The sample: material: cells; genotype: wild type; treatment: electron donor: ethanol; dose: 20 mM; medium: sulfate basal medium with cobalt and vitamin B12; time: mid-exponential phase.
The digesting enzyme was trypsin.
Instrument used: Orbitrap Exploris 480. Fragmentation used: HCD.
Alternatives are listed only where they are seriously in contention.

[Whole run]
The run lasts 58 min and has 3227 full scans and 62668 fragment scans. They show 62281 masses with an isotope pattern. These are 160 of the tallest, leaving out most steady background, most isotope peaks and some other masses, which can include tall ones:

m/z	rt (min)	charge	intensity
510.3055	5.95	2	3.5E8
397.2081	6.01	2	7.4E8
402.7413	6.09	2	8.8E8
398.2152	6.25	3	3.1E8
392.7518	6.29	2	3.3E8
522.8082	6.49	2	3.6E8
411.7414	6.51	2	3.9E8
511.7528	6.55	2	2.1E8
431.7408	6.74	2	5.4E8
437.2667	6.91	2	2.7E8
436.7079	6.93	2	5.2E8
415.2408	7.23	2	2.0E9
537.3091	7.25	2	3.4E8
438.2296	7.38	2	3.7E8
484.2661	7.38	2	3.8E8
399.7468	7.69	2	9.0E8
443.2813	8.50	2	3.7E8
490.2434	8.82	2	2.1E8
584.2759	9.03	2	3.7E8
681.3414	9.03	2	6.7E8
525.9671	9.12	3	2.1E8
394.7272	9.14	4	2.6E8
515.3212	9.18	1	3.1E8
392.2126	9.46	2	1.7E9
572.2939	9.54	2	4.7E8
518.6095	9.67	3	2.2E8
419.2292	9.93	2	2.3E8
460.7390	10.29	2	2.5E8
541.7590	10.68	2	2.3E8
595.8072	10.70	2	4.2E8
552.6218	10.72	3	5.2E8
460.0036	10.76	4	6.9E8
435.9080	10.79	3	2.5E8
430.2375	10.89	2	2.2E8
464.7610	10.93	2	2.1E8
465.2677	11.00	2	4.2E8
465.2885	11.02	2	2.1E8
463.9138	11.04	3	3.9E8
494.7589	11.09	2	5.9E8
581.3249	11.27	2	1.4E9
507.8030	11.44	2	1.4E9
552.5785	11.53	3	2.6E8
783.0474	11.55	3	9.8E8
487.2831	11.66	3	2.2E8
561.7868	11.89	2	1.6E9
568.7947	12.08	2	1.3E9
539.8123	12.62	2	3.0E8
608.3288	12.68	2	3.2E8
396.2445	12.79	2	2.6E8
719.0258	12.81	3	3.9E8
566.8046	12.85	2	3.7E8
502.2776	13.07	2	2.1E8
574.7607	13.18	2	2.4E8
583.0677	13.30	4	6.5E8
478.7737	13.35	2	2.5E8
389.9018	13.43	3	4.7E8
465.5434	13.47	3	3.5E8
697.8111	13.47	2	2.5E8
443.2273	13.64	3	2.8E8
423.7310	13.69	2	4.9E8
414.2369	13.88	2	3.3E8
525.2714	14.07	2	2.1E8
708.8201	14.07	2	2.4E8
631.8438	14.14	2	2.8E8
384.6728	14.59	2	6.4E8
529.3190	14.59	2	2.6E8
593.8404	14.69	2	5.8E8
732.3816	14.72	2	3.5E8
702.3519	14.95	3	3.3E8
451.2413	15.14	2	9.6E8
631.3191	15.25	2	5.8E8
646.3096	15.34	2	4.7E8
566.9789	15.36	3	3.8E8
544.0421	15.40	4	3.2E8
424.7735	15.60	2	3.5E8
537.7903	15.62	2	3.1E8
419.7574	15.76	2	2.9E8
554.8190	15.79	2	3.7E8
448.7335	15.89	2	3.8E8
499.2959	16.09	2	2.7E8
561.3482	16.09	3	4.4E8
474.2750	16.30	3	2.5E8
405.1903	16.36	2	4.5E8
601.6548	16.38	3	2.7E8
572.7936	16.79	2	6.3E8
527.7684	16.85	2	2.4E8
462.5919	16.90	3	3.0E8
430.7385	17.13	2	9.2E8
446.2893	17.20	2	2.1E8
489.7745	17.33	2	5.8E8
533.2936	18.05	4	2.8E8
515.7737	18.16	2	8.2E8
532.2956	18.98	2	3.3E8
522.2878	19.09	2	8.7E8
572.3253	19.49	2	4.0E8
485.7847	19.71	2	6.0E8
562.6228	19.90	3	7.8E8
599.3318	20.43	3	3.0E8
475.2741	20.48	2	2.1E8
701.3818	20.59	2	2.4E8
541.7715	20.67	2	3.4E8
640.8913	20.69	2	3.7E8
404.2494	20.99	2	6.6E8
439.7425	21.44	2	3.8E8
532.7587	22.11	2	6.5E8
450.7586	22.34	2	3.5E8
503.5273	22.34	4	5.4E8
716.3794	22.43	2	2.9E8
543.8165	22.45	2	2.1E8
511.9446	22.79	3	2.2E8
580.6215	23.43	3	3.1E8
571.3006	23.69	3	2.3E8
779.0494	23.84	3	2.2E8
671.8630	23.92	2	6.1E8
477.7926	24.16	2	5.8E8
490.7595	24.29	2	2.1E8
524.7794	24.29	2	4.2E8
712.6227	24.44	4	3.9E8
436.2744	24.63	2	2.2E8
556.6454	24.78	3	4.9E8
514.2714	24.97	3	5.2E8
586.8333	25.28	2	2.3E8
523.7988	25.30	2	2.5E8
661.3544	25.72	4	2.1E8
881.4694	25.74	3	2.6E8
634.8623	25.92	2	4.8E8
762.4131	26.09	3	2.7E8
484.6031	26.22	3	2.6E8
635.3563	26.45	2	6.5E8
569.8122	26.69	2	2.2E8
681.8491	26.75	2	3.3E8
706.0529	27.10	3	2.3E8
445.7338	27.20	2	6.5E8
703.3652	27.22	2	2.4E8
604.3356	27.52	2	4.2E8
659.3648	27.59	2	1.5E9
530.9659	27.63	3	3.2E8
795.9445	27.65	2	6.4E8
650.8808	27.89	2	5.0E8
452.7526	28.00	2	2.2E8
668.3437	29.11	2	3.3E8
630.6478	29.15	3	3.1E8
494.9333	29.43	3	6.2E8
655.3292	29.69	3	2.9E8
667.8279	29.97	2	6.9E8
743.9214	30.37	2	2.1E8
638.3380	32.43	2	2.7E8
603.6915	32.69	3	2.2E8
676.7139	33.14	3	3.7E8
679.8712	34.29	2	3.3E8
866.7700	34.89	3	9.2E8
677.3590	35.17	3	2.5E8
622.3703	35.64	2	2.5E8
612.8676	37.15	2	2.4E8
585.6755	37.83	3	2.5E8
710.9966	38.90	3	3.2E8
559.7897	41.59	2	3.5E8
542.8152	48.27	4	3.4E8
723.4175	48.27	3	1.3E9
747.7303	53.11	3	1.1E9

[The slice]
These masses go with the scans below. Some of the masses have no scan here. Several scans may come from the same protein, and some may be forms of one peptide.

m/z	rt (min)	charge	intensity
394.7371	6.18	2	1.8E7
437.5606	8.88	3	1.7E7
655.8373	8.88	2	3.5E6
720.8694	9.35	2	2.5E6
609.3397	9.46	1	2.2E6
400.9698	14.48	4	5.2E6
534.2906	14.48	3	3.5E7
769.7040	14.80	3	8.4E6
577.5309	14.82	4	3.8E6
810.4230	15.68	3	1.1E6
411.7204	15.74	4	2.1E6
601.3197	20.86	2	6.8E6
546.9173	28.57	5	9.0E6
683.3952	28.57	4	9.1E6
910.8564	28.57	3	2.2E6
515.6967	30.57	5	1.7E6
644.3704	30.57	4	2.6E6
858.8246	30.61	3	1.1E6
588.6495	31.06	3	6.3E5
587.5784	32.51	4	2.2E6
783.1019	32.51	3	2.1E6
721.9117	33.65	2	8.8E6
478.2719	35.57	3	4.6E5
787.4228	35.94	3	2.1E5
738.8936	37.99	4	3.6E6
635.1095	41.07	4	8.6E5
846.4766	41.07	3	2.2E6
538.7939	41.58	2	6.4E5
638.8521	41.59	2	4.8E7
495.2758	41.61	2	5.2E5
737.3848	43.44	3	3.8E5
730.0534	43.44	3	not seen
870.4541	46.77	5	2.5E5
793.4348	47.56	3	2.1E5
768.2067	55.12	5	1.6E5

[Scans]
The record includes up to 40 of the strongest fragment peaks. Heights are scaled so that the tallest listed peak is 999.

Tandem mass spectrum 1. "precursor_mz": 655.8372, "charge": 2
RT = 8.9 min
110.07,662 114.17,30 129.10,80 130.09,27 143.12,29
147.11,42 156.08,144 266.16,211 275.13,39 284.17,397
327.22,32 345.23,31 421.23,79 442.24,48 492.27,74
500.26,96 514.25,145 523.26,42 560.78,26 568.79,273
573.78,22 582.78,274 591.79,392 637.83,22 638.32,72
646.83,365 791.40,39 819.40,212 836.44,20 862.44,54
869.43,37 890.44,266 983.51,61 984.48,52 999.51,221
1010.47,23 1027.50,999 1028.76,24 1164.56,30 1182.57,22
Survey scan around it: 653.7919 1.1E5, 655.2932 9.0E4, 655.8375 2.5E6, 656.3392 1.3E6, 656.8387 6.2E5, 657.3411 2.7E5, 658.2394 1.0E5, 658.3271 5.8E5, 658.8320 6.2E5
Ion assignments:
147.11 → y1
284.17 → y2
421.23 → y3
492.27 → y4
869.43 → y7
327.22 → b3
442.24 → b4
819.40 → b7
890.44 → b8
1027.50 → b9
514.25 → b9++
1164.56 → b10
582.78 → b10++
129.10 → y1-H2O
130.09 → y1-NH3
266.16 → y2-H2O
1010.47 → b9-NH3
573.78 → b10-H2O++
143.12 → a2
862.44 → a8
999.51 → a9
646.83 → parent-H2O++
275.13 → internal-HH
110.07 → immonium H
ID: GLRDTFEAHHK
Assignment confidence: high, 99%
Protein: Clp protease ClpC (C3Y92_06035, A0A4P6HI48, Solidesulfovibrio carbinolicus)

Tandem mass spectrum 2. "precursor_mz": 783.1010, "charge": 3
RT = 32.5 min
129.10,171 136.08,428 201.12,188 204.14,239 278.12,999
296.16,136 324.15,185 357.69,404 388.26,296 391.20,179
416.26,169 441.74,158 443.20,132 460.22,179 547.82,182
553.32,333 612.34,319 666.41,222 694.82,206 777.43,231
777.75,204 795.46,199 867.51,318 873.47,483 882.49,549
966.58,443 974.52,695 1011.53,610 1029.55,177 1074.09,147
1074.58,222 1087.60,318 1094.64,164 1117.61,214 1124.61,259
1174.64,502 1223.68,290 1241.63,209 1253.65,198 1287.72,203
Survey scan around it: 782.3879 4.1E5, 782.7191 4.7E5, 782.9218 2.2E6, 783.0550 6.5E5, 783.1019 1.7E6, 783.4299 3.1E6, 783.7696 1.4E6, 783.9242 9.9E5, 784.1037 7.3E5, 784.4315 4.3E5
Ion assignments:
416.26 → y3
553.32 → y4
666.41 → y5
795.46 → y6
882.49 → y7
441.74 → y7++
1011.53 → y8
1124.61 → y9
1253.65 → y10
1074.09 → y19++
1117.61 → y20++
201.12 → b2
867.51 → b9
966.58 → b10
1094.64 → b11
547.82 → b11++
1223.68 → b12
612.34 → b12++
777.43 → parent-NH3+++
1074.58 → y19++ isotope
ID: LSATARPVAVQELESELHQLR
Assignment confidence: high, 99%
Protein: Clp protease ClpC (C3Y92_06035, A0A4P6HI48, Solidesulfovibrio carbinolicus)
Likely interfering peptide: YNLSLTGDDVVALGK (2+), giving y2 204.14, b2 278.12, y4 388.26, b3 391.20, y9 873.47, y10 974.52, y11 1087.60, y12 1174.64, y13 1287.72

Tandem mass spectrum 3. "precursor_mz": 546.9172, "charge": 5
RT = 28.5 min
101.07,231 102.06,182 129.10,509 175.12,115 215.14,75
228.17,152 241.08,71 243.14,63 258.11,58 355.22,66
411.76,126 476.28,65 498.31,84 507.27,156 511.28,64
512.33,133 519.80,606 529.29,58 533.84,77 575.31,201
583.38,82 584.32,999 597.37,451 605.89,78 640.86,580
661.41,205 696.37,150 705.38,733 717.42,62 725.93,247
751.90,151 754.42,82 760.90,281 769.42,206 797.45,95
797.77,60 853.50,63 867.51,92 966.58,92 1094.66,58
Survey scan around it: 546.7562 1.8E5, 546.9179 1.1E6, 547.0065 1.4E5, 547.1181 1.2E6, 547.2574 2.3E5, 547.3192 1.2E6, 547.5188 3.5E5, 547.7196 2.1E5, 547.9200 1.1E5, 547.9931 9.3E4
Ion assignments:
175.12 → y1
355.22 → y5++
411.76 → y6++
476.28 → y7++
519.80 → y8++
584.32 → y9++
640.86 → y10++
705.38 → y11++
769.42 → y12++
797.45 → y21+++
228.17 → b2
512.33 → b10++
597.37 → b12++
661.41 → b13++
725.93 → b14++
511.28 → y8-NH3++
575.31 → y9-H2O++
696.37 → y11-H2O++
760.90 → y12-NH3++
717.42 → b14-NH3++
215.14 → internal-EL-CO
243.14 → internal-EL
258.11 → internal-QE
101.07 → immonium Q
102.06 → immonium E
ID: VKLSATARPVAVQELESELHQLRR
Assignment confidence: high, 99%
Protein: Clp protease ClpC (C3Y92_06035, A0A4P6HI48, Solidesulfovibrio carbinolicus)

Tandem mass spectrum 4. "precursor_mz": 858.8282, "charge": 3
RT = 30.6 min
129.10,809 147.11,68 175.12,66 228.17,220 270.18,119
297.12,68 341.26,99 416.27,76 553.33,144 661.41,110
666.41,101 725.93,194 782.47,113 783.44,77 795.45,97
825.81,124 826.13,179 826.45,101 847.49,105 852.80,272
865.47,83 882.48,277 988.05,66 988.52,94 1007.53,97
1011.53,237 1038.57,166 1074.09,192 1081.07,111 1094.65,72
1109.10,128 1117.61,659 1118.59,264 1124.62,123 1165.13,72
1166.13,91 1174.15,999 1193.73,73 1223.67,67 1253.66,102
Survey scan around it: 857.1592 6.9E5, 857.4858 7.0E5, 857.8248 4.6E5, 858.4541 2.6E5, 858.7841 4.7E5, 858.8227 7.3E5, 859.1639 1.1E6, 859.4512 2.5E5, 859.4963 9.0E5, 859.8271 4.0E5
Relative to scan 3, this peptide measures about 156.09 Da lighter. Shared peaks include scan 3's b2, b13++, b14++ and y1.
Ion assignments:
175.12 → y1
416.27 → y3
553.33 → y4
666.41 → y5
795.45 → y6
882.48 → y7
1011.53 → y8
1124.62 → y9
1253.66 → y10
988.05 → y17++
1038.57 → y18++
1074.09 → y19++
1117.61 → y20++
1174.15 → y21++
228.17 → b2
341.26 → b3
1193.73 → b12
661.41 → b13++
725.93 → b14++
782.47 → b15++
865.47 → y7-NH3
1109.10 → y20-NH3++
1165.13 → y21-H2O++
270.18 → internal-VAV
ID: VKLSATARPVAVQELESELHQLR
Assignment confidence: fairly high, 90%
Protein: Clp protease ClpC (C3Y92_06035, A0A4P6HI48, Solidesulfovibrio carbinolicus)

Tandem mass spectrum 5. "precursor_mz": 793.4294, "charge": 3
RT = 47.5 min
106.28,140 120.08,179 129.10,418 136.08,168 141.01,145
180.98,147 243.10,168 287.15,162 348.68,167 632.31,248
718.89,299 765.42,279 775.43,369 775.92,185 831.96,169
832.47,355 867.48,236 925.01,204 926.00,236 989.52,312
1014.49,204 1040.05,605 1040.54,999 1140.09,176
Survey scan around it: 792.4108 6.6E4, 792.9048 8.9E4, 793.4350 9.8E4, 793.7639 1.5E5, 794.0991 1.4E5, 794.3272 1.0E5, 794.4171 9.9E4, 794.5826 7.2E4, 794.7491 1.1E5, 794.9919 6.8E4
Ion assignments:
718.89 → y13++
775.43 → y14++
831.96 → y15++
867.48 → y16++
925.01 → y17++
989.52 → y18++
1040.05 → y19++
1140.09 → y21++
136.08 → immonium Y
ID: VSITEDAIIAAAELSDRYITAR
Assignment confidence: fairly high, 90%
Protein: Clp protease ClpC (C3Y92_06035, A0A4P6HI48, Solidesulfovibrio carbinolicus)

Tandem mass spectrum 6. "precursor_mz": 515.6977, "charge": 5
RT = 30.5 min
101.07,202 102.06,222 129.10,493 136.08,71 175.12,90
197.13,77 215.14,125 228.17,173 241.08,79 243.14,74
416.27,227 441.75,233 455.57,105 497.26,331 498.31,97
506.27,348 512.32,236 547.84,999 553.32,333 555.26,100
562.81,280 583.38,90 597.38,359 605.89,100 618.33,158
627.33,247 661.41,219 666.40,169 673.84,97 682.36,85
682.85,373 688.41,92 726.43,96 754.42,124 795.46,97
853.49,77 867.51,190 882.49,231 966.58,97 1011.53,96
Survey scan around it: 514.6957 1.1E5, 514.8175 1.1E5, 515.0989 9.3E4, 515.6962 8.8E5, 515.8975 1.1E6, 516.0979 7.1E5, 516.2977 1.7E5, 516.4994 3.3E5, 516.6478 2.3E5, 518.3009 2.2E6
The same neutral mass as scan 4, at another charge and at about the same time. Recurring here: scan 4's b13++, y1, y3, y4, y5, y6, y7 and y8.
Ion assignments:
175.12 → y1
416.27 → y3
553.32 → y4
666.40 → y5
795.46 → y6
882.49 → y7
441.75 → y7++
1011.53 → y8
506.27 → y8++
562.81 → y9++
627.33 → y10++
228.17 → b2
512.32 → b10++
547.84 → b11++
597.38 → b12++
661.41 → b13++
497.26 → y8-H2O++
618.33 → y10-H2O++
682.36 → y11-H2O++
682.85 → y11-NH3++
197.13 → internal-PV
215.14 → internal-EL-CO
243.14 → internal-EL
101.07 → immonium Q
102.06 → immonium E
ID: VKLSATARPVAVQELESELHQLR
Assignment confidence: high, 99%
Protein: Clp protease ClpC (C3Y92_06035, A0A4P6HI48, Solidesulfovibrio carbinolicus)

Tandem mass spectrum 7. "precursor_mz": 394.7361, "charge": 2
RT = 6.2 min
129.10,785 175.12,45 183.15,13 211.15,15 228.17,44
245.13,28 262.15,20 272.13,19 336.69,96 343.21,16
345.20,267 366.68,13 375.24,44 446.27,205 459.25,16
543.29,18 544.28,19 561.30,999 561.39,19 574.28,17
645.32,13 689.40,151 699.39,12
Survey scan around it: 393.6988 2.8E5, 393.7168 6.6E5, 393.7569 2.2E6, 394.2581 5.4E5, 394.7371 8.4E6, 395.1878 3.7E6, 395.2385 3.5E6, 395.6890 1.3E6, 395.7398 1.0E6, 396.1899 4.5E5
Ion assignments:
175.12 → y1
262.15 → y2
375.24 → y3
446.27 → y4
561.30 → y5
689.40 → y6
345.20 → y6++
228.17 → b2
245.13 → y2-NH3
543.29 → y5-H2O
544.28 → y5-NH3
336.69 → y6-NH3++
211.15 → b2-NH3
ID: VKDALSR
Assignment confidence: high, 99%
Protein: Clp protease ClpC (C3Y92_06035, A0A4P6HI48, Solidesulfovibrio carbinolicus)

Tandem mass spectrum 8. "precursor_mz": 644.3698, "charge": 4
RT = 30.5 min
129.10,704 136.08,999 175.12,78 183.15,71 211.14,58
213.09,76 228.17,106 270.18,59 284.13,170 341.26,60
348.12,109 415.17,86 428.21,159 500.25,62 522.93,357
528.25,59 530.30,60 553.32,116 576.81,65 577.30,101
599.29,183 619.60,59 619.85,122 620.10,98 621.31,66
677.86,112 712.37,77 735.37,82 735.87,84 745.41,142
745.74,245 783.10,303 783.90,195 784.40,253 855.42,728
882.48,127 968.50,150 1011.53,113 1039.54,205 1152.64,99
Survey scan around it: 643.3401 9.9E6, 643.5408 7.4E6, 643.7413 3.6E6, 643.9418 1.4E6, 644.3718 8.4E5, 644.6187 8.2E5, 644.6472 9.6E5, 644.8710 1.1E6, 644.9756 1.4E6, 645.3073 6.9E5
Same neutral mass as scan 6, at another charge and at about the same time. The peaks in common include scan 6's b2, y1, y4, y7 and y8.
Ion assignments:
175.12 → y1
553.32 → y4
882.48 → y7
1011.53 → y8
745.41 → y20+++
783.10 → y21+++
619.60 → y22++++
228.17 → b2
341.26 → b3
211.14 → b2-NH3
619.85 → y22++++ isotope
620.10 → y22++++ 2nd isotope
745.74 → y20+++ isotope
ID: VKLSATARPVAVQELESELHQLR
Assignment confidence: fairly high, 90%
Protein: Clp protease ClpC (C3Y92_06035, A0A4P6HI48, Solidesulfovibrio carbinolicus)
Likely interfering peptide: DSYPDAMLALPHSEMVR (3+), giving y5 621.31, y7 855.42, y8 968.50, y9 1039.54, y10 1152.64

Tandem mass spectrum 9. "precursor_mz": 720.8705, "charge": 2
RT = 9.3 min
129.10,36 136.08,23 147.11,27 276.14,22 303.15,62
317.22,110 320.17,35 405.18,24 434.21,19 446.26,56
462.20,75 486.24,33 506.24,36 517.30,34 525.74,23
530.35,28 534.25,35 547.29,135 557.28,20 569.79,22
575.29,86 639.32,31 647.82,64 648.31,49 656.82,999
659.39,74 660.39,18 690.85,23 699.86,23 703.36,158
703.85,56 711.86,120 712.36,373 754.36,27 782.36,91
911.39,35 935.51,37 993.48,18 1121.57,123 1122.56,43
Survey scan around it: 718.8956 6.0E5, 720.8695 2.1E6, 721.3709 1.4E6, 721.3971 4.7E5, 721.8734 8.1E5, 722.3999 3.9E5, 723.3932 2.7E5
Ion assignments:
147.11 → y1
530.35 → y4
659.39 → y5
935.51 → y7
1121.57 → y9
320.17 → b2
506.24 → b4
782.36 → b6
911.39 → b7
534.25 → b8++
647.82 → b10++
129.10 → y1-H2O
303.15 → b2-NH3
525.74 → b8-NH3++
575.29 → b9-NH3++
754.36 → a6
711.86 → parent-H2O++
712.36 → parent-NH3++
136.08 → immonium Y
ID: YRGEFEERVQK
Assignment confidence: high, 99%
Protein: Clp protease ClpC (C3Y92_06035, A0A4P6HI48, Solidesulfovibrio carbinolicus)

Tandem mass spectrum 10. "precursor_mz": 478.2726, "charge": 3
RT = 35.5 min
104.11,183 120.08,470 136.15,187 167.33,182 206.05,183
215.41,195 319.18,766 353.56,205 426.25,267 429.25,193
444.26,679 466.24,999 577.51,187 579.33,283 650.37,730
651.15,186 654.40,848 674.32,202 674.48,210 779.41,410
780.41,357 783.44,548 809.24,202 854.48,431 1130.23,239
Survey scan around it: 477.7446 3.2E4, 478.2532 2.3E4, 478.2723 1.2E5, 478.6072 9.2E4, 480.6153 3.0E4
Ion assignments:
319.18 → y3
466.24 → y4
579.33 → y5
650.37 → y6
779.41 → y7
444.26 → b4
654.40 → b6
783.44 → b7
854.48 → b8
426.25 → b4-H2O
120.08 → immonium F
ID: RTVSPLEALFGSR
Assignment confidence: high, 99%
Protein: Clp protease ClpC (C3Y92_06035, A0A4P6HI48, Solidesulfovibrio carbinolicus)

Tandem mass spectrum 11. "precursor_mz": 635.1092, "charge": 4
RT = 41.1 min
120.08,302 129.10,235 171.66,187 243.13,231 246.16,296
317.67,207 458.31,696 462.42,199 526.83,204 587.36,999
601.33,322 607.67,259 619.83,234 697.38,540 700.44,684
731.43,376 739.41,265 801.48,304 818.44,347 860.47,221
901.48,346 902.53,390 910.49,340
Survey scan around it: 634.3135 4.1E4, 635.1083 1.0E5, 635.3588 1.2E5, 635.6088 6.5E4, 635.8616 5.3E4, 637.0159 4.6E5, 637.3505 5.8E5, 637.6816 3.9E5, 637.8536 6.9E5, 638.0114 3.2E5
Ion assignments:
246.16 → y2
458.31 → y4
587.36 → y5
700.44 → y6
801.48 → y7
902.53 → y8
739.41 → b7
697.38 → b13++
818.44 → b15++
860.47 → b16-NH3++
910.49 → b17-H2O++
243.13 → internal-EI
ID: EGKLDPVIGRAQEIETTIEVLAR
Assignment confidence: fairly high, 90%
Protein: Clp protease ClpC (C3Y92_06035, A0A4P6HI48, Solidesulfovibrio carbinolicus)

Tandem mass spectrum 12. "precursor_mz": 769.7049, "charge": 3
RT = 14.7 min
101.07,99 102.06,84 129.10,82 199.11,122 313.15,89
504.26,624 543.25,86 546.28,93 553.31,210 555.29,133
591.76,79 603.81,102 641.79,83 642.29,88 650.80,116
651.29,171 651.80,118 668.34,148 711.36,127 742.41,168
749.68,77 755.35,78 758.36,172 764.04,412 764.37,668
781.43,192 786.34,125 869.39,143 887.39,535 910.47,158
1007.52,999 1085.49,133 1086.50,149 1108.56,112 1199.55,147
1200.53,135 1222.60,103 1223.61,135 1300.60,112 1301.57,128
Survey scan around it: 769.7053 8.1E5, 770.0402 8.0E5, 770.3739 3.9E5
Ion assignments:
553.31 → y4
668.34 → y5
781.43 → y6
910.47 → y7
1007.52 → y8
504.26 → y8++
1108.56 → y9
1222.60 → y10
786.34 → b8
887.39 → b9
1085.49 → b11
543.25 → b11++
1199.55 → b12
1300.60 → b13
650.80 → b13++
546.28 → y9-NH3++
869.39 → b9-H2O
591.76 → b12-NH3++
641.79 → b13-H2O++
642.29 → b13-NH3++
755.35 → b15-NH3++
101.07 → a2
764.04 → parent-NH3+++
199.11 → internal-TP
313.15 → internal-PTN
102.06 → immonium E
764.37 → parent-NH3+++ isotope
1086.50 → b11 isotope
ID: GAEDGRAETPTNTPELDKYSR
Assignment confidence: fairly high, 90%
Protein: Clp protease ClpC (C3Y92_06035, A0A4P6HI48, Solidesulfovibrio carbinolicus)

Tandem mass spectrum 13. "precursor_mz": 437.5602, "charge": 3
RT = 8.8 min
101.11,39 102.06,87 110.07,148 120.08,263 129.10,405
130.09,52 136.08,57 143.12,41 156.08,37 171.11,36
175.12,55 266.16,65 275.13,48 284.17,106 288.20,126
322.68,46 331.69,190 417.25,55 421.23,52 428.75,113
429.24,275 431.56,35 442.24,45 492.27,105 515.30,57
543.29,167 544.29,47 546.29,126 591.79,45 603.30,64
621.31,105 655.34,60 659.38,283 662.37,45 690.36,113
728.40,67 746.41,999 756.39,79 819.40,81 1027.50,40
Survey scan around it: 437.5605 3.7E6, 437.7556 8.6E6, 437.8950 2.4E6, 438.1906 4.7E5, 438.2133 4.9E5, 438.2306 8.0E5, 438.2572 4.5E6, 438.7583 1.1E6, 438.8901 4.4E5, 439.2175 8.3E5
The same neutral mass as scan 1, at another charge and at about the same time. Recurring here: scan 1's b4, b7, b9, y2, y3 and y4.
Ion assignments:
284.17 → y2
421.23 → y3
492.27 → y4
621.31 → y5
171.11 → b2
442.24 → b4
543.29 → b5
690.36 → b6
819.40 → b7
1027.50 → b9
129.10 → y1-H2O
130.09 → y1-NH3
266.16 → y2-H2O
603.30 → y5-H2O
143.12 → a2
515.30 → a5
662.37 → a6
431.56 → parent-H2O+++
101.11 → immonium K
102.06 → immonium E
110.07 → immonium H
120.08 → immonium F
ID: GLRDTFEAHHK
Assignment confidence: high, 99%
Protein: Clp protease ClpC (C3Y92_06035, A0A4P6HI48, Solidesulfovibrio carbinolicus)

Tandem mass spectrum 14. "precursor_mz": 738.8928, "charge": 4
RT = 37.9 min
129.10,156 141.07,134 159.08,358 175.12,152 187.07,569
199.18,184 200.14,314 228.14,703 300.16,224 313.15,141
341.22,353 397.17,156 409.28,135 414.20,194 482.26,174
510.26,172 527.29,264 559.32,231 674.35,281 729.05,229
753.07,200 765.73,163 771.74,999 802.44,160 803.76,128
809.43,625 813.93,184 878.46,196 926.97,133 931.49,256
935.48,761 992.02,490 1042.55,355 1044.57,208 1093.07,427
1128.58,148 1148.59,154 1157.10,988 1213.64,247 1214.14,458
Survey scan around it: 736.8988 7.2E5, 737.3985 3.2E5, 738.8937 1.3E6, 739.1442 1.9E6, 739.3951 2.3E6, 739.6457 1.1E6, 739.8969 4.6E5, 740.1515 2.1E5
Ion assignments:
175.12 → y1
559.32 → y5
674.35 → y6
802.44 → y7
931.49 → y8
1044.57 → y9
813.93 → y13++
878.46 → y14++
935.48 → y15++
992.02 → y16++
1042.55 → y17++
1093.07 → y18++
729.05 → y18+++
1128.58 → y19++
1157.10 → y20++
771.74 → y20+++
1213.64 → y21++
809.43 → y21+++
187.07 → b2
300.16 → b3
414.20 → b4
527.29 → b5
926.97 → y15-NH3++
1148.59 → y20-NH3++
397.17 → b4-NH3
510.26 → b5-NH3
159.08 → a2
200.14 → internal-LN-CO
228.14 → internal-LN
341.22 → internal-LNL
1214.14 → y21++ isotope
ID: GELNLIGATTLNEYQKYIEKDAALER
Assignment confidence: high, 99%
Protein: Clp protease ClpC (C3Y92_06035, A0A4P6HI48, Solidesulfovibrio carbinolicus)

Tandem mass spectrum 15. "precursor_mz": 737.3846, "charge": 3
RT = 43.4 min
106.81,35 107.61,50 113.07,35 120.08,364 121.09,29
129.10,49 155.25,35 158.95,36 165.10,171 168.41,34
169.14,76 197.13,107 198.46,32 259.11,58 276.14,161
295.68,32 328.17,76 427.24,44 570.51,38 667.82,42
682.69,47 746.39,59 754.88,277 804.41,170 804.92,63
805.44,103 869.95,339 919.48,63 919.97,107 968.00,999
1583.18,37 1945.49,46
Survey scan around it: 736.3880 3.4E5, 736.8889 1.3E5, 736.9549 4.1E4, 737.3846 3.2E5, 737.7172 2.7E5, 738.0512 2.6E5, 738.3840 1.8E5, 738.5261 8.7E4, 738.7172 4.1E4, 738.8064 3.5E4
Ion assignments:
754.88 → y13++
804.41 → y14++
869.95 → y15++
919.48 → y16++
968.00 → y17++
276.14 → b2
746.39 → y13-NH3++
259.11 → b2-NH3
169.14 → internal-PV-CO
197.13 → internal-PV
328.17 → internal-PVM
427.24 → internal-PVMV
120.08 → immonium F
121.09 → immonium F isotope
ID: FQPVMVPEPTVAQTMMILR, carrying a sodium ion in place of a proton (+21.982 Da) at an undetermined site
Assignment confidence: low, 40%
Could also be: another sequence or form (low, 60%)
Protein: Clp protease ClpC (C3Y92_06035, A0A4P6HI48, Solidesulfovibrio carbinolicus), if the peptide is right

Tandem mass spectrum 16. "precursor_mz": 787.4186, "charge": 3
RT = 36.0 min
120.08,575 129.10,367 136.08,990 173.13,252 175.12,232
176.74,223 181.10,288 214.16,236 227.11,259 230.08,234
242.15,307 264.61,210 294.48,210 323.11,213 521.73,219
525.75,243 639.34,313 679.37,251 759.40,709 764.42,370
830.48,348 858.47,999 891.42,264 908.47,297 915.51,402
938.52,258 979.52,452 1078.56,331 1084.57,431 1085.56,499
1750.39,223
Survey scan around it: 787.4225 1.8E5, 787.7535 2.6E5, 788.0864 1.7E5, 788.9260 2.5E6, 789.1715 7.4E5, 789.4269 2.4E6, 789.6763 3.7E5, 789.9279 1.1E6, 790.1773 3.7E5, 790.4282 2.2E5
Ion assignments:
175.12 → y1
679.37 → y5
908.47 → y7
979.52 → y8
759.40 → b6
858.47 → b7
1084.57 → b9
915.51 → y8-CH4SO
830.48 → a7
120.08 → immonium F
ID: RFQPVMVPEPTVAQTMM[+15.9949]ILR
Assignment confidence: low, 45%
Could also be: RFQPVMVPEPTVAQTM[+15.9949]MILR (low, 45%)
Protein: Clp protease ClpC (C3Y92_06035, A0A4P6HI48, Solidesulfovibrio carbinolicus)

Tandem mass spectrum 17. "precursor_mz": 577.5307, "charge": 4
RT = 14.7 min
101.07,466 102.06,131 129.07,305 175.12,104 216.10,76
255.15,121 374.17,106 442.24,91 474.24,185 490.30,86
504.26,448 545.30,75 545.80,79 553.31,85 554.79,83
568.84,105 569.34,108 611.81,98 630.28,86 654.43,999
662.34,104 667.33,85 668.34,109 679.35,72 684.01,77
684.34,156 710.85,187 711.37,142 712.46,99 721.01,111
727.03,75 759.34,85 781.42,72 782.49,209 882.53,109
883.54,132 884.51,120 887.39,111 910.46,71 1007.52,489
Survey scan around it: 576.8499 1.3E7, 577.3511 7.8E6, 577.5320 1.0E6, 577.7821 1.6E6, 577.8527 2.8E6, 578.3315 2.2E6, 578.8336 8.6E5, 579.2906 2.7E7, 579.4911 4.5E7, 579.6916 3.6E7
Same neutral mass as scan 12, in a different charge state and at about the same time. The peaks in common include scan 12's b9, y4, y5, y6, y7, y8 and y8++.
Ion assignments:
175.12 → y1
553.31 → y4
668.34 → y5
781.42 → y6
910.46 → y7
1007.52 → y8
504.26 → y8++
554.79 → y9++
611.81 → y10++
662.34 → y11++
710.85 → y12++
474.24 → y12+++
684.01 → y18+++
727.03 → y19+++
129.07 → b2
887.39 → b9
101.07 → a2
216.10 → internal-TN
102.06 → immonium E
684.34 → y18+++ isotope
ID: GAEDGRAETPTNTPELDKYSR
Assignment confidence: high, 99%
Protein: Clp protease ClpC (C3Y92_06035, A0A4P6HI48, Solidesulfovibrio carbinolicus)
Likely interfering peptide: ASNTQPALVVR (2+), giving b4 374.17, y6 654.43, y7 782.49, y8 883.54

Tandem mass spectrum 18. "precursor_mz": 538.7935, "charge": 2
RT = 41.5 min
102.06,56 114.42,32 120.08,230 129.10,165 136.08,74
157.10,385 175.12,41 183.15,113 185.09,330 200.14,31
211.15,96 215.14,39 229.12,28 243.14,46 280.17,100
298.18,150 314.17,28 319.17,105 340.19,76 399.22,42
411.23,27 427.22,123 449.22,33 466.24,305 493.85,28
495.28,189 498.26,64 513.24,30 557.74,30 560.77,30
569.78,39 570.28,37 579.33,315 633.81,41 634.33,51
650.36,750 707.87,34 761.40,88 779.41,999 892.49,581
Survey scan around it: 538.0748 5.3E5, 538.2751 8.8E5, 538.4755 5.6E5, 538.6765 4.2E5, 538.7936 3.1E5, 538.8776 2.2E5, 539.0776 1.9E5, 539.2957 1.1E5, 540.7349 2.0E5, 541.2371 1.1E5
Against scan 10, the neutral mass is about 356.22 Da lighter. Recurring here: scan 10's y3, y4, y5, y6 and y7. Shifted by that mass: scan 10's b6 to 298.18 (b3 here), b7 to 427.22 (b4 here), b8 to 498.26 (b5 here).
Ion assignments:
175.12 → y1
319.17 → y3
466.24 → y4
579.33 → y5
650.36 → y6
779.41 → y7
892.49 → y8
495.28 → y9++
185.09 → b2
298.18 → b3
427.22 → b4
498.26 → b5
449.22 → y4-NH3
761.40 → y7-H2O
280.17 → b3-H2O
157.10 → a2
399.22 → a4
183.15 → internal-PL-CO
211.15 → internal-PL
215.14 → internal-LE-CO
243.14 → internal-LE
314.17 → internal-LEA
340.19 → internal-PLE
411.23 → internal-PLEA
102.06 → immonium E
120.08 → immonium F
ID: SPLEALFGSR
Assignment confidence: high, 99%
Protein: Clp protease ClpC (C3Y92_06035, A0A4P6HI48, Solidesulfovibrio carbinolicus)

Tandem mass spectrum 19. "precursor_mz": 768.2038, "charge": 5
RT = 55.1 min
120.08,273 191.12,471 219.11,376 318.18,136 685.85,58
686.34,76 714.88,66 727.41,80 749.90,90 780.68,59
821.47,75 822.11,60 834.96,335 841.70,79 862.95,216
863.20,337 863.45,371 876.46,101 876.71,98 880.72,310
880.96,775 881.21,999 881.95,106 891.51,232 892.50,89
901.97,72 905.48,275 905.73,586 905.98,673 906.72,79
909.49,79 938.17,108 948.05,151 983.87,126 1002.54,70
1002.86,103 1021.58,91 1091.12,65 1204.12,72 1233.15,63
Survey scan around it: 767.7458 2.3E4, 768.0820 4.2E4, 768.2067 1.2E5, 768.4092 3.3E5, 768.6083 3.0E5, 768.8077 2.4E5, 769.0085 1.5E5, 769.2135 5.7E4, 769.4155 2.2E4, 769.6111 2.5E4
Ion assignments:
749.90 → y14++
834.96 → y16++
891.51 → y17++
948.05 → y18++
1021.58 → y19++
821.47 → y23+++
1002.54 → y28+++
219.11 → b2
318.18 → b3
191.12 → a2
120.08 → immonium F
ID: AFVASNELGHSYVGPEHFLIGLAEEGEGLAANLLRR
Assignment confidence: low, 60%
Could also be: another sequence or form (low, 40%)
Protein: Clp protease ClpC (C3Y92_06035, A0A4P6HI48, Solidesulfovibrio carbinolicus), if the peptide is right

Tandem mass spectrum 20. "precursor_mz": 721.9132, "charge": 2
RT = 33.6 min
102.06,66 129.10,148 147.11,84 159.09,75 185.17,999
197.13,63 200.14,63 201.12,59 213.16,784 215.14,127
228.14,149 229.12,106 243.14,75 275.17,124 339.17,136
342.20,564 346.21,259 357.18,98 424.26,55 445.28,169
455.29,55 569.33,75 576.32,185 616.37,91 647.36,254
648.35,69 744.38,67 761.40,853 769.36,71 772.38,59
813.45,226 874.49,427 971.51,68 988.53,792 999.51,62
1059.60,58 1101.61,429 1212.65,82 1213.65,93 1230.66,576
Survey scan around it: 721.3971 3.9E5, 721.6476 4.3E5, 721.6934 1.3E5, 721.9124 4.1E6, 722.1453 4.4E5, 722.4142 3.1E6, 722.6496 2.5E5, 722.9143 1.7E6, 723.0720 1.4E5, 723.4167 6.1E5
Ion assignments:
147.11 → y1
275.17 → y3
346.21 → y4
445.28 → y5
576.32 → y6
647.36 → y7
761.40 → y8
874.49 → y9
988.53 → y10
1101.61 → y11
1230.66 → y12
213.16 → b2
342.20 → b3
455.29 → b4
569.33 → b5
129.10 → y1-H2O
200.14 → y2-H2O
201.12 → y2-NH3
744.38 → y8-NH3
971.51 → y10-NH3
1212.65 → y12-H2O
185.17 → a2
215.14 → internal-EL-CO
228.14 → internal-LN
229.12 → internal-VE
243.14 → internal-EL
339.17 → internal-ELN-H2O
357.18 → internal-ELN
102.06 → immonium E
1213.65 → y12-H2O isotope
ID: LVELNINAMVAGAK
Assignment confidence: high, 99%
Protein: Clp protease ClpC (C3Y92_06035, A0A4P6HI48, Solidesulfovibrio carbinolicus)

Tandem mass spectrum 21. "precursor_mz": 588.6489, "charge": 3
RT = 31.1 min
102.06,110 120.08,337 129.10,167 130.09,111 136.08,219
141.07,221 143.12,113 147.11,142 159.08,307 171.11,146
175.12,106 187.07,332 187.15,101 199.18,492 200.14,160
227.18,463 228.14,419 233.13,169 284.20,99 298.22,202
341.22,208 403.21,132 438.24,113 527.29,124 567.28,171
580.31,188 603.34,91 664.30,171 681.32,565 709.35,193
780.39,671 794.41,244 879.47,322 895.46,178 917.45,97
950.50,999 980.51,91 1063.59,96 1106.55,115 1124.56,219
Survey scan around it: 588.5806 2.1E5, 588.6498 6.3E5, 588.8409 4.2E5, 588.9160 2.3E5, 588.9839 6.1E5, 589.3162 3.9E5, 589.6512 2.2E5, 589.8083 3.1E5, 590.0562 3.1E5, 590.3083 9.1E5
Ion assignments:
147.11 → y1
438.24 → y3
567.28 → y4
681.32 → y5
794.41 → y6
895.46 → y7
1124.56 → y10
187.07 → b2
527.29 → b5
129.10 → y1-H2O
130.09 → y1-NH3
664.30 → y5-NH3
1106.55 → y10-H2O
159.08 → a2
341.22 → internal-LNL
102.06 → immonium E
136.08 → immonium Y
ID: GELNLIGATTLNEYQK
Assignment confidence: high, 99%
Protein: Clp protease ClpC (C3Y92_06035, A0A4P6HI48, Solidesulfovibrio carbinolicus)
Likely interfering peptide: LLAVAEYIER (2+), giving y1 175.12, b2 227.18, b3 298.22, y4 580.31, y5 709.35, y6 780.39, y7 879.47, y8 950.50

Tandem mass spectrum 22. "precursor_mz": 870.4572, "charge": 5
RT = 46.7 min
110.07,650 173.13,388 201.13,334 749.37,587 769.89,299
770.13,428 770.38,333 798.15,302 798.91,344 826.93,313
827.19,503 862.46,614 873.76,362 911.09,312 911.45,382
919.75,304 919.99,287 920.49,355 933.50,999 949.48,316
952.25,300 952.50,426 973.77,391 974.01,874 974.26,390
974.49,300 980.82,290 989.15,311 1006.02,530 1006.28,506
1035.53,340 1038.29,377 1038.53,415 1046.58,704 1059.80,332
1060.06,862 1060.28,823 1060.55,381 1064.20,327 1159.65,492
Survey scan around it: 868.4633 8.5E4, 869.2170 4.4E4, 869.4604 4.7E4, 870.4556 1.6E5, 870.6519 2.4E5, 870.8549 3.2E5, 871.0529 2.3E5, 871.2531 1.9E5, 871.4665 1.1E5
Ion assignments:
173.13 → y3++
749.37 → y7
862.46 → y8
933.50 → y9
1046.58 → y10
1159.65 → y11
201.13 → b2
110.07 → immonium H
ID: ISEQSEALLQEAARHAAEFGRAEVDTEHLLLALSDSDVVK
Assignment confidence: low, 60%
Could also be: another sequence or form (low, 40%)
Protein: Clp protease ClpC (C3Y92_06035, A0A4P6HI48, Solidesulfovibrio carbinolicus), if the peptide is right

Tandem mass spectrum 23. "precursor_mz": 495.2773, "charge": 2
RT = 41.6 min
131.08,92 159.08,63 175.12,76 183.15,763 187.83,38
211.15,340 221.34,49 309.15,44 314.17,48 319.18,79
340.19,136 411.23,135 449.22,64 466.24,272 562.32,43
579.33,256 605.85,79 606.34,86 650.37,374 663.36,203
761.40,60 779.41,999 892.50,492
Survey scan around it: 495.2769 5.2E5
Compared with scan 18, this peptide measures about 87.03 Da lighter. The two peak together, so the shorter may have broken off the longer in the ion source. Recurring here: scan 18's y1, y3, y4, y5, y6, y7 and y8. Moved by the same mass: that scan's b3 to 211.15 (b2 here), b4 to 340.19 (b3 here), b5 to 411.23 (b4 here).
Ion assignments:
175.12 → y1
319.18 → y3
466.24 → y4
579.33 → y5
650.37 → y6
779.41 → y7
892.50 → y8
211.15 → b2
340.19 → b3
411.23 → b4
449.22 → y4-NH3
761.40 → y7-H2O
183.15 → a2
314.17 → internal-LEA
ID: PLEALFGSR
Assignment confidence: high, 99%
Protein: Clp protease ClpC (C3Y92_06035, A0A4P6HI48, Solidesulfovibrio carbinolicus)

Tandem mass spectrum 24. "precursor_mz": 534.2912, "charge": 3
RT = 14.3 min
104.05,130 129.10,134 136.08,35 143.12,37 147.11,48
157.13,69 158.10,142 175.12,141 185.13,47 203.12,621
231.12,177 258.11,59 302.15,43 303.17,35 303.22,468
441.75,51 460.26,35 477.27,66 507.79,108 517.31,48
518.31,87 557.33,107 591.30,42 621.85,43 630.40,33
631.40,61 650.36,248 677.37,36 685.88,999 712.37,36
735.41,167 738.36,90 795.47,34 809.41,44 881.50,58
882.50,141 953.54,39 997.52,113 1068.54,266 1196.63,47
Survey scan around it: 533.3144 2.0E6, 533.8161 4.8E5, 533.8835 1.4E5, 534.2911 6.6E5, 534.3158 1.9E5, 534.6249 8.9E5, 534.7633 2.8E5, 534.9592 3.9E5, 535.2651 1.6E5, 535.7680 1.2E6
Ion assignments:
175.12 → y1
303.22 → y2
507.79 → y8++
557.33 → y9++
621.85 → y10++
650.36 → y11++
685.88 → y12++
735.41 → y13++
231.12 → b2
302.15 → b3
677.37 → y12-NH3++
203.12 → a2
258.11 → internal-AGE
104.05 → immonium M
ID: MVAGEVPETLRDKR
Assignment confidence: high, 99%
Protein: Clp protease ClpC (C3Y92_06035, A0A4P6HI48, Solidesulfovibrio carbinolicus)

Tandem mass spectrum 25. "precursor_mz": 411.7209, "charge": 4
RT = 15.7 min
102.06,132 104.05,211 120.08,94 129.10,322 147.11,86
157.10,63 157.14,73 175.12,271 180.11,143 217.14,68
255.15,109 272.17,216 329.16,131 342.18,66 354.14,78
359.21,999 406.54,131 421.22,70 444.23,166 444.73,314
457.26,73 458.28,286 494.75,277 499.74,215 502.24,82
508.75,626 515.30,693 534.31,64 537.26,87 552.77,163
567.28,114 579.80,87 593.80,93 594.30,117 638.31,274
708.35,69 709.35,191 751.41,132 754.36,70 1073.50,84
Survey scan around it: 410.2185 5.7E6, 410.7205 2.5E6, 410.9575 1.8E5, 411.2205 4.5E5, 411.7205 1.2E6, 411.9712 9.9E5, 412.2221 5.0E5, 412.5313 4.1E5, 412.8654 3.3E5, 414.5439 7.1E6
Ion assignments:
175.12 → y1
272.17 → y2
359.21 → y3
180.11 → y3++
458.28 → y4
515.30 → y5
594.30 → y11++
329.16 → b3
457.26 → b4
444.23 → b8++
508.75 → b9++
593.80 → b11++
255.15 → y2-NH3
342.18 → y3-NH3
499.74 → b9-H2O++
129.10 → internal-GV-CO
157.10 → internal-GV
102.06 → immonium E
120.08 → immonium F
ID: RGDKPFEGEIGVSPR
Assignment confidence: high, 99%
Protein: Clp protease ClpC (C3Y92_06035, A0A4P6HI48, Solidesulfovibrio carbinolicus)

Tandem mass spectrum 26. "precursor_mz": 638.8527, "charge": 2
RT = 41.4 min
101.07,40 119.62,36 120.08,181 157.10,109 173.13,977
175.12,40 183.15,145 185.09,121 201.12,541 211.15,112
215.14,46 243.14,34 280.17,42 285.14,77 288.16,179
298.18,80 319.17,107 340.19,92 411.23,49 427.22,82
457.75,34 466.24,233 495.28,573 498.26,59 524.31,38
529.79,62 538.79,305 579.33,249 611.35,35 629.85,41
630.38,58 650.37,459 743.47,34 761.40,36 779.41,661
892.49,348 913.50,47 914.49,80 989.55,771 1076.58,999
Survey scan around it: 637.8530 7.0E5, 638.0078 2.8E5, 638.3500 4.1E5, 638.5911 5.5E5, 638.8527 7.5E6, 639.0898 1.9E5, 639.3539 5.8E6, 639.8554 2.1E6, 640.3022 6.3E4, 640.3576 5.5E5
Relative to scan 10, the neutral mass is about 156.11 Da lighter. The peaks in common include that scan's y3, y4, y5, y6 and y7. Shifted by that mass: scan 10's b4 to 288.16 (b3 here).
Ion assignments:
175.12 → y1
319.17 → y3
466.24 → y4
579.33 → y5
650.37 → y6
779.41 → y7
892.49 → y8
989.55 → y9
495.28 → y9++
1076.58 → y10
538.79 → y10++
201.12 → b2
288.16 → b3
761.40 → y7-H2O
529.79 → y10-H2O++
173.13 → a2
629.85 → parent-H2O++
157.10 → internal-SP-CO
183.15 → internal-PL-CO
185.09 → internal-SP
211.15 → internal-PL
215.14 → internal-LE-CO
243.14 → internal-LE
280.17 → internal-SPL-H2O
298.18 → internal-SPL
340.19 → internal-PLE
411.23 → internal-PLEA
427.22 → internal-SPLE
524.31 → internal-PLEAL
120.08 → immonium F
ID: TVSPLEALFGSR
Assignment confidence: high, 99%
Protein: Clp protease ClpC (C3Y92_06035, A0A4P6HI48, Solidesulfovibrio carbinolicus)

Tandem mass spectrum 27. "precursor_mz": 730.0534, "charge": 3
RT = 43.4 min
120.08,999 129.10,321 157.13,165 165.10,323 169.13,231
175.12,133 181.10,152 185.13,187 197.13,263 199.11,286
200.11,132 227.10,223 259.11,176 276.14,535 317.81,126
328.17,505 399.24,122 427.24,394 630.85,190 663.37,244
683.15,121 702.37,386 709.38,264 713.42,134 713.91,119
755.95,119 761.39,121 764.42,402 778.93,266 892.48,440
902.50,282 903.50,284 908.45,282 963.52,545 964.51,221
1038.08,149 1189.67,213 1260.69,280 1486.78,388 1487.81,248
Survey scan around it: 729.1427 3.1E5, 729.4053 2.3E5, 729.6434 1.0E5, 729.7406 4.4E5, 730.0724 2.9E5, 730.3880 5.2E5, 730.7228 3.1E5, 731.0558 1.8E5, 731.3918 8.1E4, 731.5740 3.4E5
Ion assignments:
175.12 → y1
663.37 → y5
764.42 → y6
892.48 → y7
963.52 → y8
1260.69 → y11
630.85 → y11++
1486.78 → y13
276.14 → b2
702.37 → b6
259.11 → b2-NH3
169.13 → internal-PV-CO
181.10 → internal-PT-H2O
197.13 → internal-PV
199.11 → internal-PT
200.11 → internal-AQ
227.10 → internal-PE
328.17 → internal-PVM
427.24 → internal-PVMV
120.08 → immonium F
ID: FQPVMVPEPTVAQTMMILR
Assignment confidence: fairly high, 90%
Protein: Clp protease ClpC (C3Y92_06035, A0A4P6HI48, Solidesulfovibrio carbinolicus)

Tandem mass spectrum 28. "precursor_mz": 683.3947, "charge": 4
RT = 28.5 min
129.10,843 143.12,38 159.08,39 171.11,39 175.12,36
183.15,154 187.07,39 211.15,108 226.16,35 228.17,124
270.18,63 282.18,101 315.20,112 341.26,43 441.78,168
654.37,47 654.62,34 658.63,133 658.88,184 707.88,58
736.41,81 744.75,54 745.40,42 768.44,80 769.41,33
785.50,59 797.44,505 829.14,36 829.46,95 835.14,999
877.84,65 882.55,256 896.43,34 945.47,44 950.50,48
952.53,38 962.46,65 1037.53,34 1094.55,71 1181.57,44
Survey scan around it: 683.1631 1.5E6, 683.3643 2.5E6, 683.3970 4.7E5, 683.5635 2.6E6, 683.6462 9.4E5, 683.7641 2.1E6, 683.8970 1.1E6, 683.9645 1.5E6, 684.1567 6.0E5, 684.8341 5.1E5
The same neutral mass as scan 3, in a different charge state and at about the same time. Recurring here: scan 3's b2, y1, y12++ and y21+++.
Ion assignments:
175.12 → y1
769.41 → y12++
952.53 → y16++
744.75 → y19+++
768.44 → y20+++
797.44 → y21+++
835.14 → y22+++
877.84 → y23+++
658.63 → y23++++
228.17 → b2
341.26 → b3
211.15 → b2-NH3
143.12 → internal-VA-CO
159.08 → internal-SA
171.11 → internal-VA
270.18 → internal-VAV
658.88 → y23++++ isotope
ID: VKLSATARPVAVQELESELHQLRR
Assignment confidence: fairly high, 90%
Protein: Clp protease ClpC (C3Y92_06035, A0A4P6HI48, Solidesulfovibrio carbinolicus)

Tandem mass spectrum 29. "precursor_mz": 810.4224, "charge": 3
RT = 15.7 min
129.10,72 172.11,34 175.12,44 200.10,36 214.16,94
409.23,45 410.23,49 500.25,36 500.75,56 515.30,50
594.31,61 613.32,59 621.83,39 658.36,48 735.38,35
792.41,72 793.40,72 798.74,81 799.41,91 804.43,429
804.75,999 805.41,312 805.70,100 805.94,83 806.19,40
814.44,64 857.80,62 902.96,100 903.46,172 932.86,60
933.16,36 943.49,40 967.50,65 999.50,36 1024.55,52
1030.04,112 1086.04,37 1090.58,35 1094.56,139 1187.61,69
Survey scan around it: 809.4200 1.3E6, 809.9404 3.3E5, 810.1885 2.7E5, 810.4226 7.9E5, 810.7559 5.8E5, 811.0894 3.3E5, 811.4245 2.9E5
Compared with scan 25, this peptide measures about 785.39 Da heavier. Recurring here: scan 25's y1, y5 and y11++.
Ion assignments:
175.12 → y1
515.30 → y5
814.44 → y8
943.49 → y9
1090.58 → y10
1187.61 → y11
594.31 → y11++
658.36 → y12++
1030.04 → y19++
1094.56 → y20++
621.83 → b11++
1086.04 → y20-NH3++
613.32 → b11-NH3++
735.38 → b13-NH3++
799.41 → b14-H2O++
214.16 → a2
804.43 → parent-H2O+++
804.75 → parent-NH3+++
ID: QIESEAKRGDKPFEGEIGVSPR
Assignment confidence: fairly high, 90%
Protein: Clp protease ClpC (C3Y92_06035, A0A4P6HI48, Solidesulfovibrio carbinolicus)

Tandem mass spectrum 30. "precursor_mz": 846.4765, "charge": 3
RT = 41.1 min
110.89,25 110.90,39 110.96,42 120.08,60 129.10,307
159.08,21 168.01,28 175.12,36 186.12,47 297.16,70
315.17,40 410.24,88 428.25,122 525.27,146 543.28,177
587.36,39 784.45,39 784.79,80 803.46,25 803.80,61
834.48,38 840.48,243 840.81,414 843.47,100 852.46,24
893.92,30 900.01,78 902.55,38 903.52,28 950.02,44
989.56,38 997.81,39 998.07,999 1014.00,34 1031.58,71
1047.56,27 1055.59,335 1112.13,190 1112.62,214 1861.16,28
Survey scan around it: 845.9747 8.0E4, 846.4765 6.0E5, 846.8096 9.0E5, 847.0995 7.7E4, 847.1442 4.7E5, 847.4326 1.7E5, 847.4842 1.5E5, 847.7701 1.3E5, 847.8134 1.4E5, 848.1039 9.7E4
Ion assignments:
175.12 → y1
587.36 → y5
902.55 → y8
1031.58 → y9
843.47 → y15++
900.01 → y16++
998.07 → y18++
1055.59 → y19++
1112.13 → y20++
784.45 → y21+++
803.46 → y22+++
315.17 → b3
428.25 → b4
543.28 → b5
989.56 → y18-NH3++
297.16 → b3-H2O
410.24 → b4-H2O
525.27 → b5-H2O
834.48 → b8-H2O
159.08 → a2
840.48 → parent-H2O+++
840.81 → parent-NH3+++
186.12 → internal-GK
784.79 → y21+++ isotope
ID: EGKLDPVIGRAQEIETTIEVLAR
Assignment confidence: fairly high, 90%
Protein: Clp protease ClpC (C3Y92_06035, A0A4P6HI48, Solidesulfovibrio carbinolicus)

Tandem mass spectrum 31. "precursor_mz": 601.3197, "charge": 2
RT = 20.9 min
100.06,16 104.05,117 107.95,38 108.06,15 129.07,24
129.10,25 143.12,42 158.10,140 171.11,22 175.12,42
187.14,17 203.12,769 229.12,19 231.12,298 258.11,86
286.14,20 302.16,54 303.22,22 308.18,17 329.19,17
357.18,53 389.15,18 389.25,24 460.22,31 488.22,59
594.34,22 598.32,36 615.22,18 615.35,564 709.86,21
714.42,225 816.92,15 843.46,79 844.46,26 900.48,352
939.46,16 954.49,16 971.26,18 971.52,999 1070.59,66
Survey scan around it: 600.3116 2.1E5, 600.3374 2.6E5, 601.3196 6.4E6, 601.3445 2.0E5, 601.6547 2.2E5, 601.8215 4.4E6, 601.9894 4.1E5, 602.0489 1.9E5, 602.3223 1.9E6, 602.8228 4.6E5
Against scan 24, this peptide measures about 399.23 Da lighter. Shared peaks include scan 24's b2, b3 and y1. Shifted by that mass, divided by the ion's charge: scan 24's y8++ to 308.18 (y5++ here).
Ion assignments:
175.12 → y1
389.25 → y3
615.35 → y5
308.18 → y5++
714.42 → y6
843.46 → y7
900.48 → y8
971.52 → y9
1070.59 → y10
231.12 → b2
302.16 → b3
488.22 → b5
598.32 → y5-NH3
954.49 → y9-NH3
203.12 → a2
460.22 → a5
129.07 → internal-AG
143.12 → internal-VA-CO
171.11 → internal-VA
229.12 → internal-EV
258.11 → internal-AGE
286.14 → internal-GEV
357.18 → internal-VAGE
104.05 → immonium M
ID: MVAGEVPETLR
Assignment confidence: high, 99%
Protein: Clp protease ClpC (C3Y92_06035, A0A4P6HI48, Solidesulfovibrio carbinolicus)

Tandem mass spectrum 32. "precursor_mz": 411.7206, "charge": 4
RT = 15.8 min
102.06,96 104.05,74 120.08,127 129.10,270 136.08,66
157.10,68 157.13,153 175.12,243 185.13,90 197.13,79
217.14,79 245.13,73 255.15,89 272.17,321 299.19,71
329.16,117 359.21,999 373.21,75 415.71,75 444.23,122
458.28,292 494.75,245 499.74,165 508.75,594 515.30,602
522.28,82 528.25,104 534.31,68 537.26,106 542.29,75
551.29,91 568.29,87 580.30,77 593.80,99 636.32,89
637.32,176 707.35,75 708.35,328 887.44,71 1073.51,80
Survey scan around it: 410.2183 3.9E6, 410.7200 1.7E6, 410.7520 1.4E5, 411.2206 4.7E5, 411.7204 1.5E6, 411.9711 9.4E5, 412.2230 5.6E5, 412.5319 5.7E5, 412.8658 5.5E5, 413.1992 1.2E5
The same precursor as scan 25 and at about the same time. Shared peaks include that scan's b8++, b9++, b11++, y1, y2, y3, y4 and y5.
Ion assignments:
175.12 → y1
272.17 → y2
359.21 → y3
458.28 → y4
515.30 → y5
329.16 → b3
415.71 → b7++
887.44 → b8
444.23 → b8++
508.75 → b9++
593.80 → b11++
255.15 → y2-NH3
707.35 → y13-NH3++
499.74 → b9-H2O++
129.10 → internal-GV-CO
157.10 → internal-GV
217.14 → internal-PF-CO
245.13 → internal-PF
102.06 → immonium E
120.08 → immonium F
ID: RGDKPFEGEIGVSPR
Assignment confidence: high, 99%
Protein: Clp protease ClpC (C3Y92_06035, A0A4P6HI48, Solidesulfovibrio carbinolicus)

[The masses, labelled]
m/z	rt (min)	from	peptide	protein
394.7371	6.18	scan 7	VKDALSR	Clp protease ClpC (A0A4P6HI48)
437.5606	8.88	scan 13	GLRDTFEAHHK	Clp protease ClpC (A0A4P6HI48)
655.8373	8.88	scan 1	GLRDTFEAHHK	Clp protease ClpC (A0A4P6HI48)
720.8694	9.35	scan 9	YRGEFEERVQK	Clp protease ClpC (A0A4P6HI48)
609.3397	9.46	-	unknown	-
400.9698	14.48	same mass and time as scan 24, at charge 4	MVAGEVPETLRDKR	Clp protease ClpC (A0A4P6HI48)
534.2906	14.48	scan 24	MVAGEVPETLRDKR	Clp protease ClpC (A0A4P6HI48)
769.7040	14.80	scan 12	GAEDGRAETPTNTPELDKYSR	Clp protease ClpC (A0A4P6HI48)
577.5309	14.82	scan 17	GAEDGRAETPTNTPELDKYSR	Clp protease ClpC (A0A4P6HI48)
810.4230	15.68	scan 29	QIESEAKRGDKPFEGEIGVSPR	Clp protease ClpC (A0A4P6HI48)
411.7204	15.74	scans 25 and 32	RGDKPFEGEIGVSPR	Clp protease ClpC (A0A4P6HI48)
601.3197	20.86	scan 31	MVAGEVPETLR	Clp protease ClpC (A0A4P6HI48)
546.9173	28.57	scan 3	VKLSATARPVAVQELESELHQLRR	Clp protease ClpC (A0A4P6HI48)
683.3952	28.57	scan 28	VKLSATARPVAVQELESELHQLRR	Clp protease ClpC (A0A4P6HI48)
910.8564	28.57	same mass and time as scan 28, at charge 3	VKLSATARPVAVQELESELHQLRR	Clp protease ClpC (A0A4P6HI48)
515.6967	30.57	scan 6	VKLSATARPVAVQELESELHQLR	Clp protease ClpC (A0A4P6HI48)
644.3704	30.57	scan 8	VKLSATARPVAVQELESELHQLR	Clp protease ClpC (A0A4P6HI48)
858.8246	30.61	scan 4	VKLSATARPVAVQELESELHQLR	Clp protease ClpC (A0A4P6HI48)
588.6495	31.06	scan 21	GELNLIGATTLNEYQK	Clp protease ClpC (A0A4P6HI48)
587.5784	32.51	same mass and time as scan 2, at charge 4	LSATARPVAVQELESELHQLR	Clp protease ClpC (A0A4P6HI48)
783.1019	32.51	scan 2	LSATARPVAVQELESELHQLR	Clp protease ClpC (A0A4P6HI48)
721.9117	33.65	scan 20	LVELNINAMVAGAK	Clp protease ClpC (A0A4P6HI48)
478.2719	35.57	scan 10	RTVSPLEALFGSR	Clp protease ClpC (A0A4P6HI48)
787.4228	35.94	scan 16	RFQPVMVPEPTVAQTMM[+15.9949]ILR (site uncertain)	Clp protease ClpC (A0A4P6HI48)
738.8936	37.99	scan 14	GELNLIGATTLNEYQKYIEKDAALER	Clp protease ClpC (A0A4P6HI48)
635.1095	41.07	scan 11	EGKLDPVIGRAQEIETTIEVLAR	Clp protease ClpC (A0A4P6HI48)
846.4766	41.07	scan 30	EGKLDPVIGRAQEIETTIEVLAR	Clp protease ClpC (A0A4P6HI48)
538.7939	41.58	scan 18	SPLEALFGSR	Clp protease ClpC (A0A4P6HI48)
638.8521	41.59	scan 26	TVSPLEALFGSR	Clp protease ClpC (A0A4P6HI48)
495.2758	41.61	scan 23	PLEALFGSR	Clp protease ClpC (A0A4P6HI48)
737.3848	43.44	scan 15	FQPVMVPEPTVAQTMMILR + a sodium ion in place of a proton (+21.982 Da) (site open) (only a guess)	Clp protease ClpC (A0A4P6HI48), if the peptide is right
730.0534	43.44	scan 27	FQPVMVPEPTVAQTMMILR	Clp protease ClpC (A0A4P6HI48)
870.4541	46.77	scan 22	ISEQSEALLQEAARHAAEFGRAEVDTEHLLLALSDSDVVK (uncertain)	Clp protease ClpC (A0A4P6HI48), if the peptide is right
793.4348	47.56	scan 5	VSITEDAIIAAAELSDRYITAR	Clp protease ClpC (A0A4P6HI48)
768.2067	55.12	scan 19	AFVASNELGHSYVGPEHFLIGLAEEGEGLAANLLRR (uncertain)	Clp protease ClpC (A0A4P6HI48), if the peptide is right

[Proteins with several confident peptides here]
- Scans 1, 2, 3, 4, 5, 6, 7, 8, 9, 10, 11, 12, 13, 14, 16, 17, 18, 20, 21, 23, 24, 25, 26, 27, 28, 29, 30, 31 and 32: 22 peptides of Clp protease ClpC (C3Y92_06035, A0A4P6HI48, Solidesulfovibrio carbinolicus). These scans cover residues 44-56, 167-195, 250-270, 278-300, 327-365, 412-490 and 507-530 of its 949 residues. Scans 15, 19 and 22 may belong here too.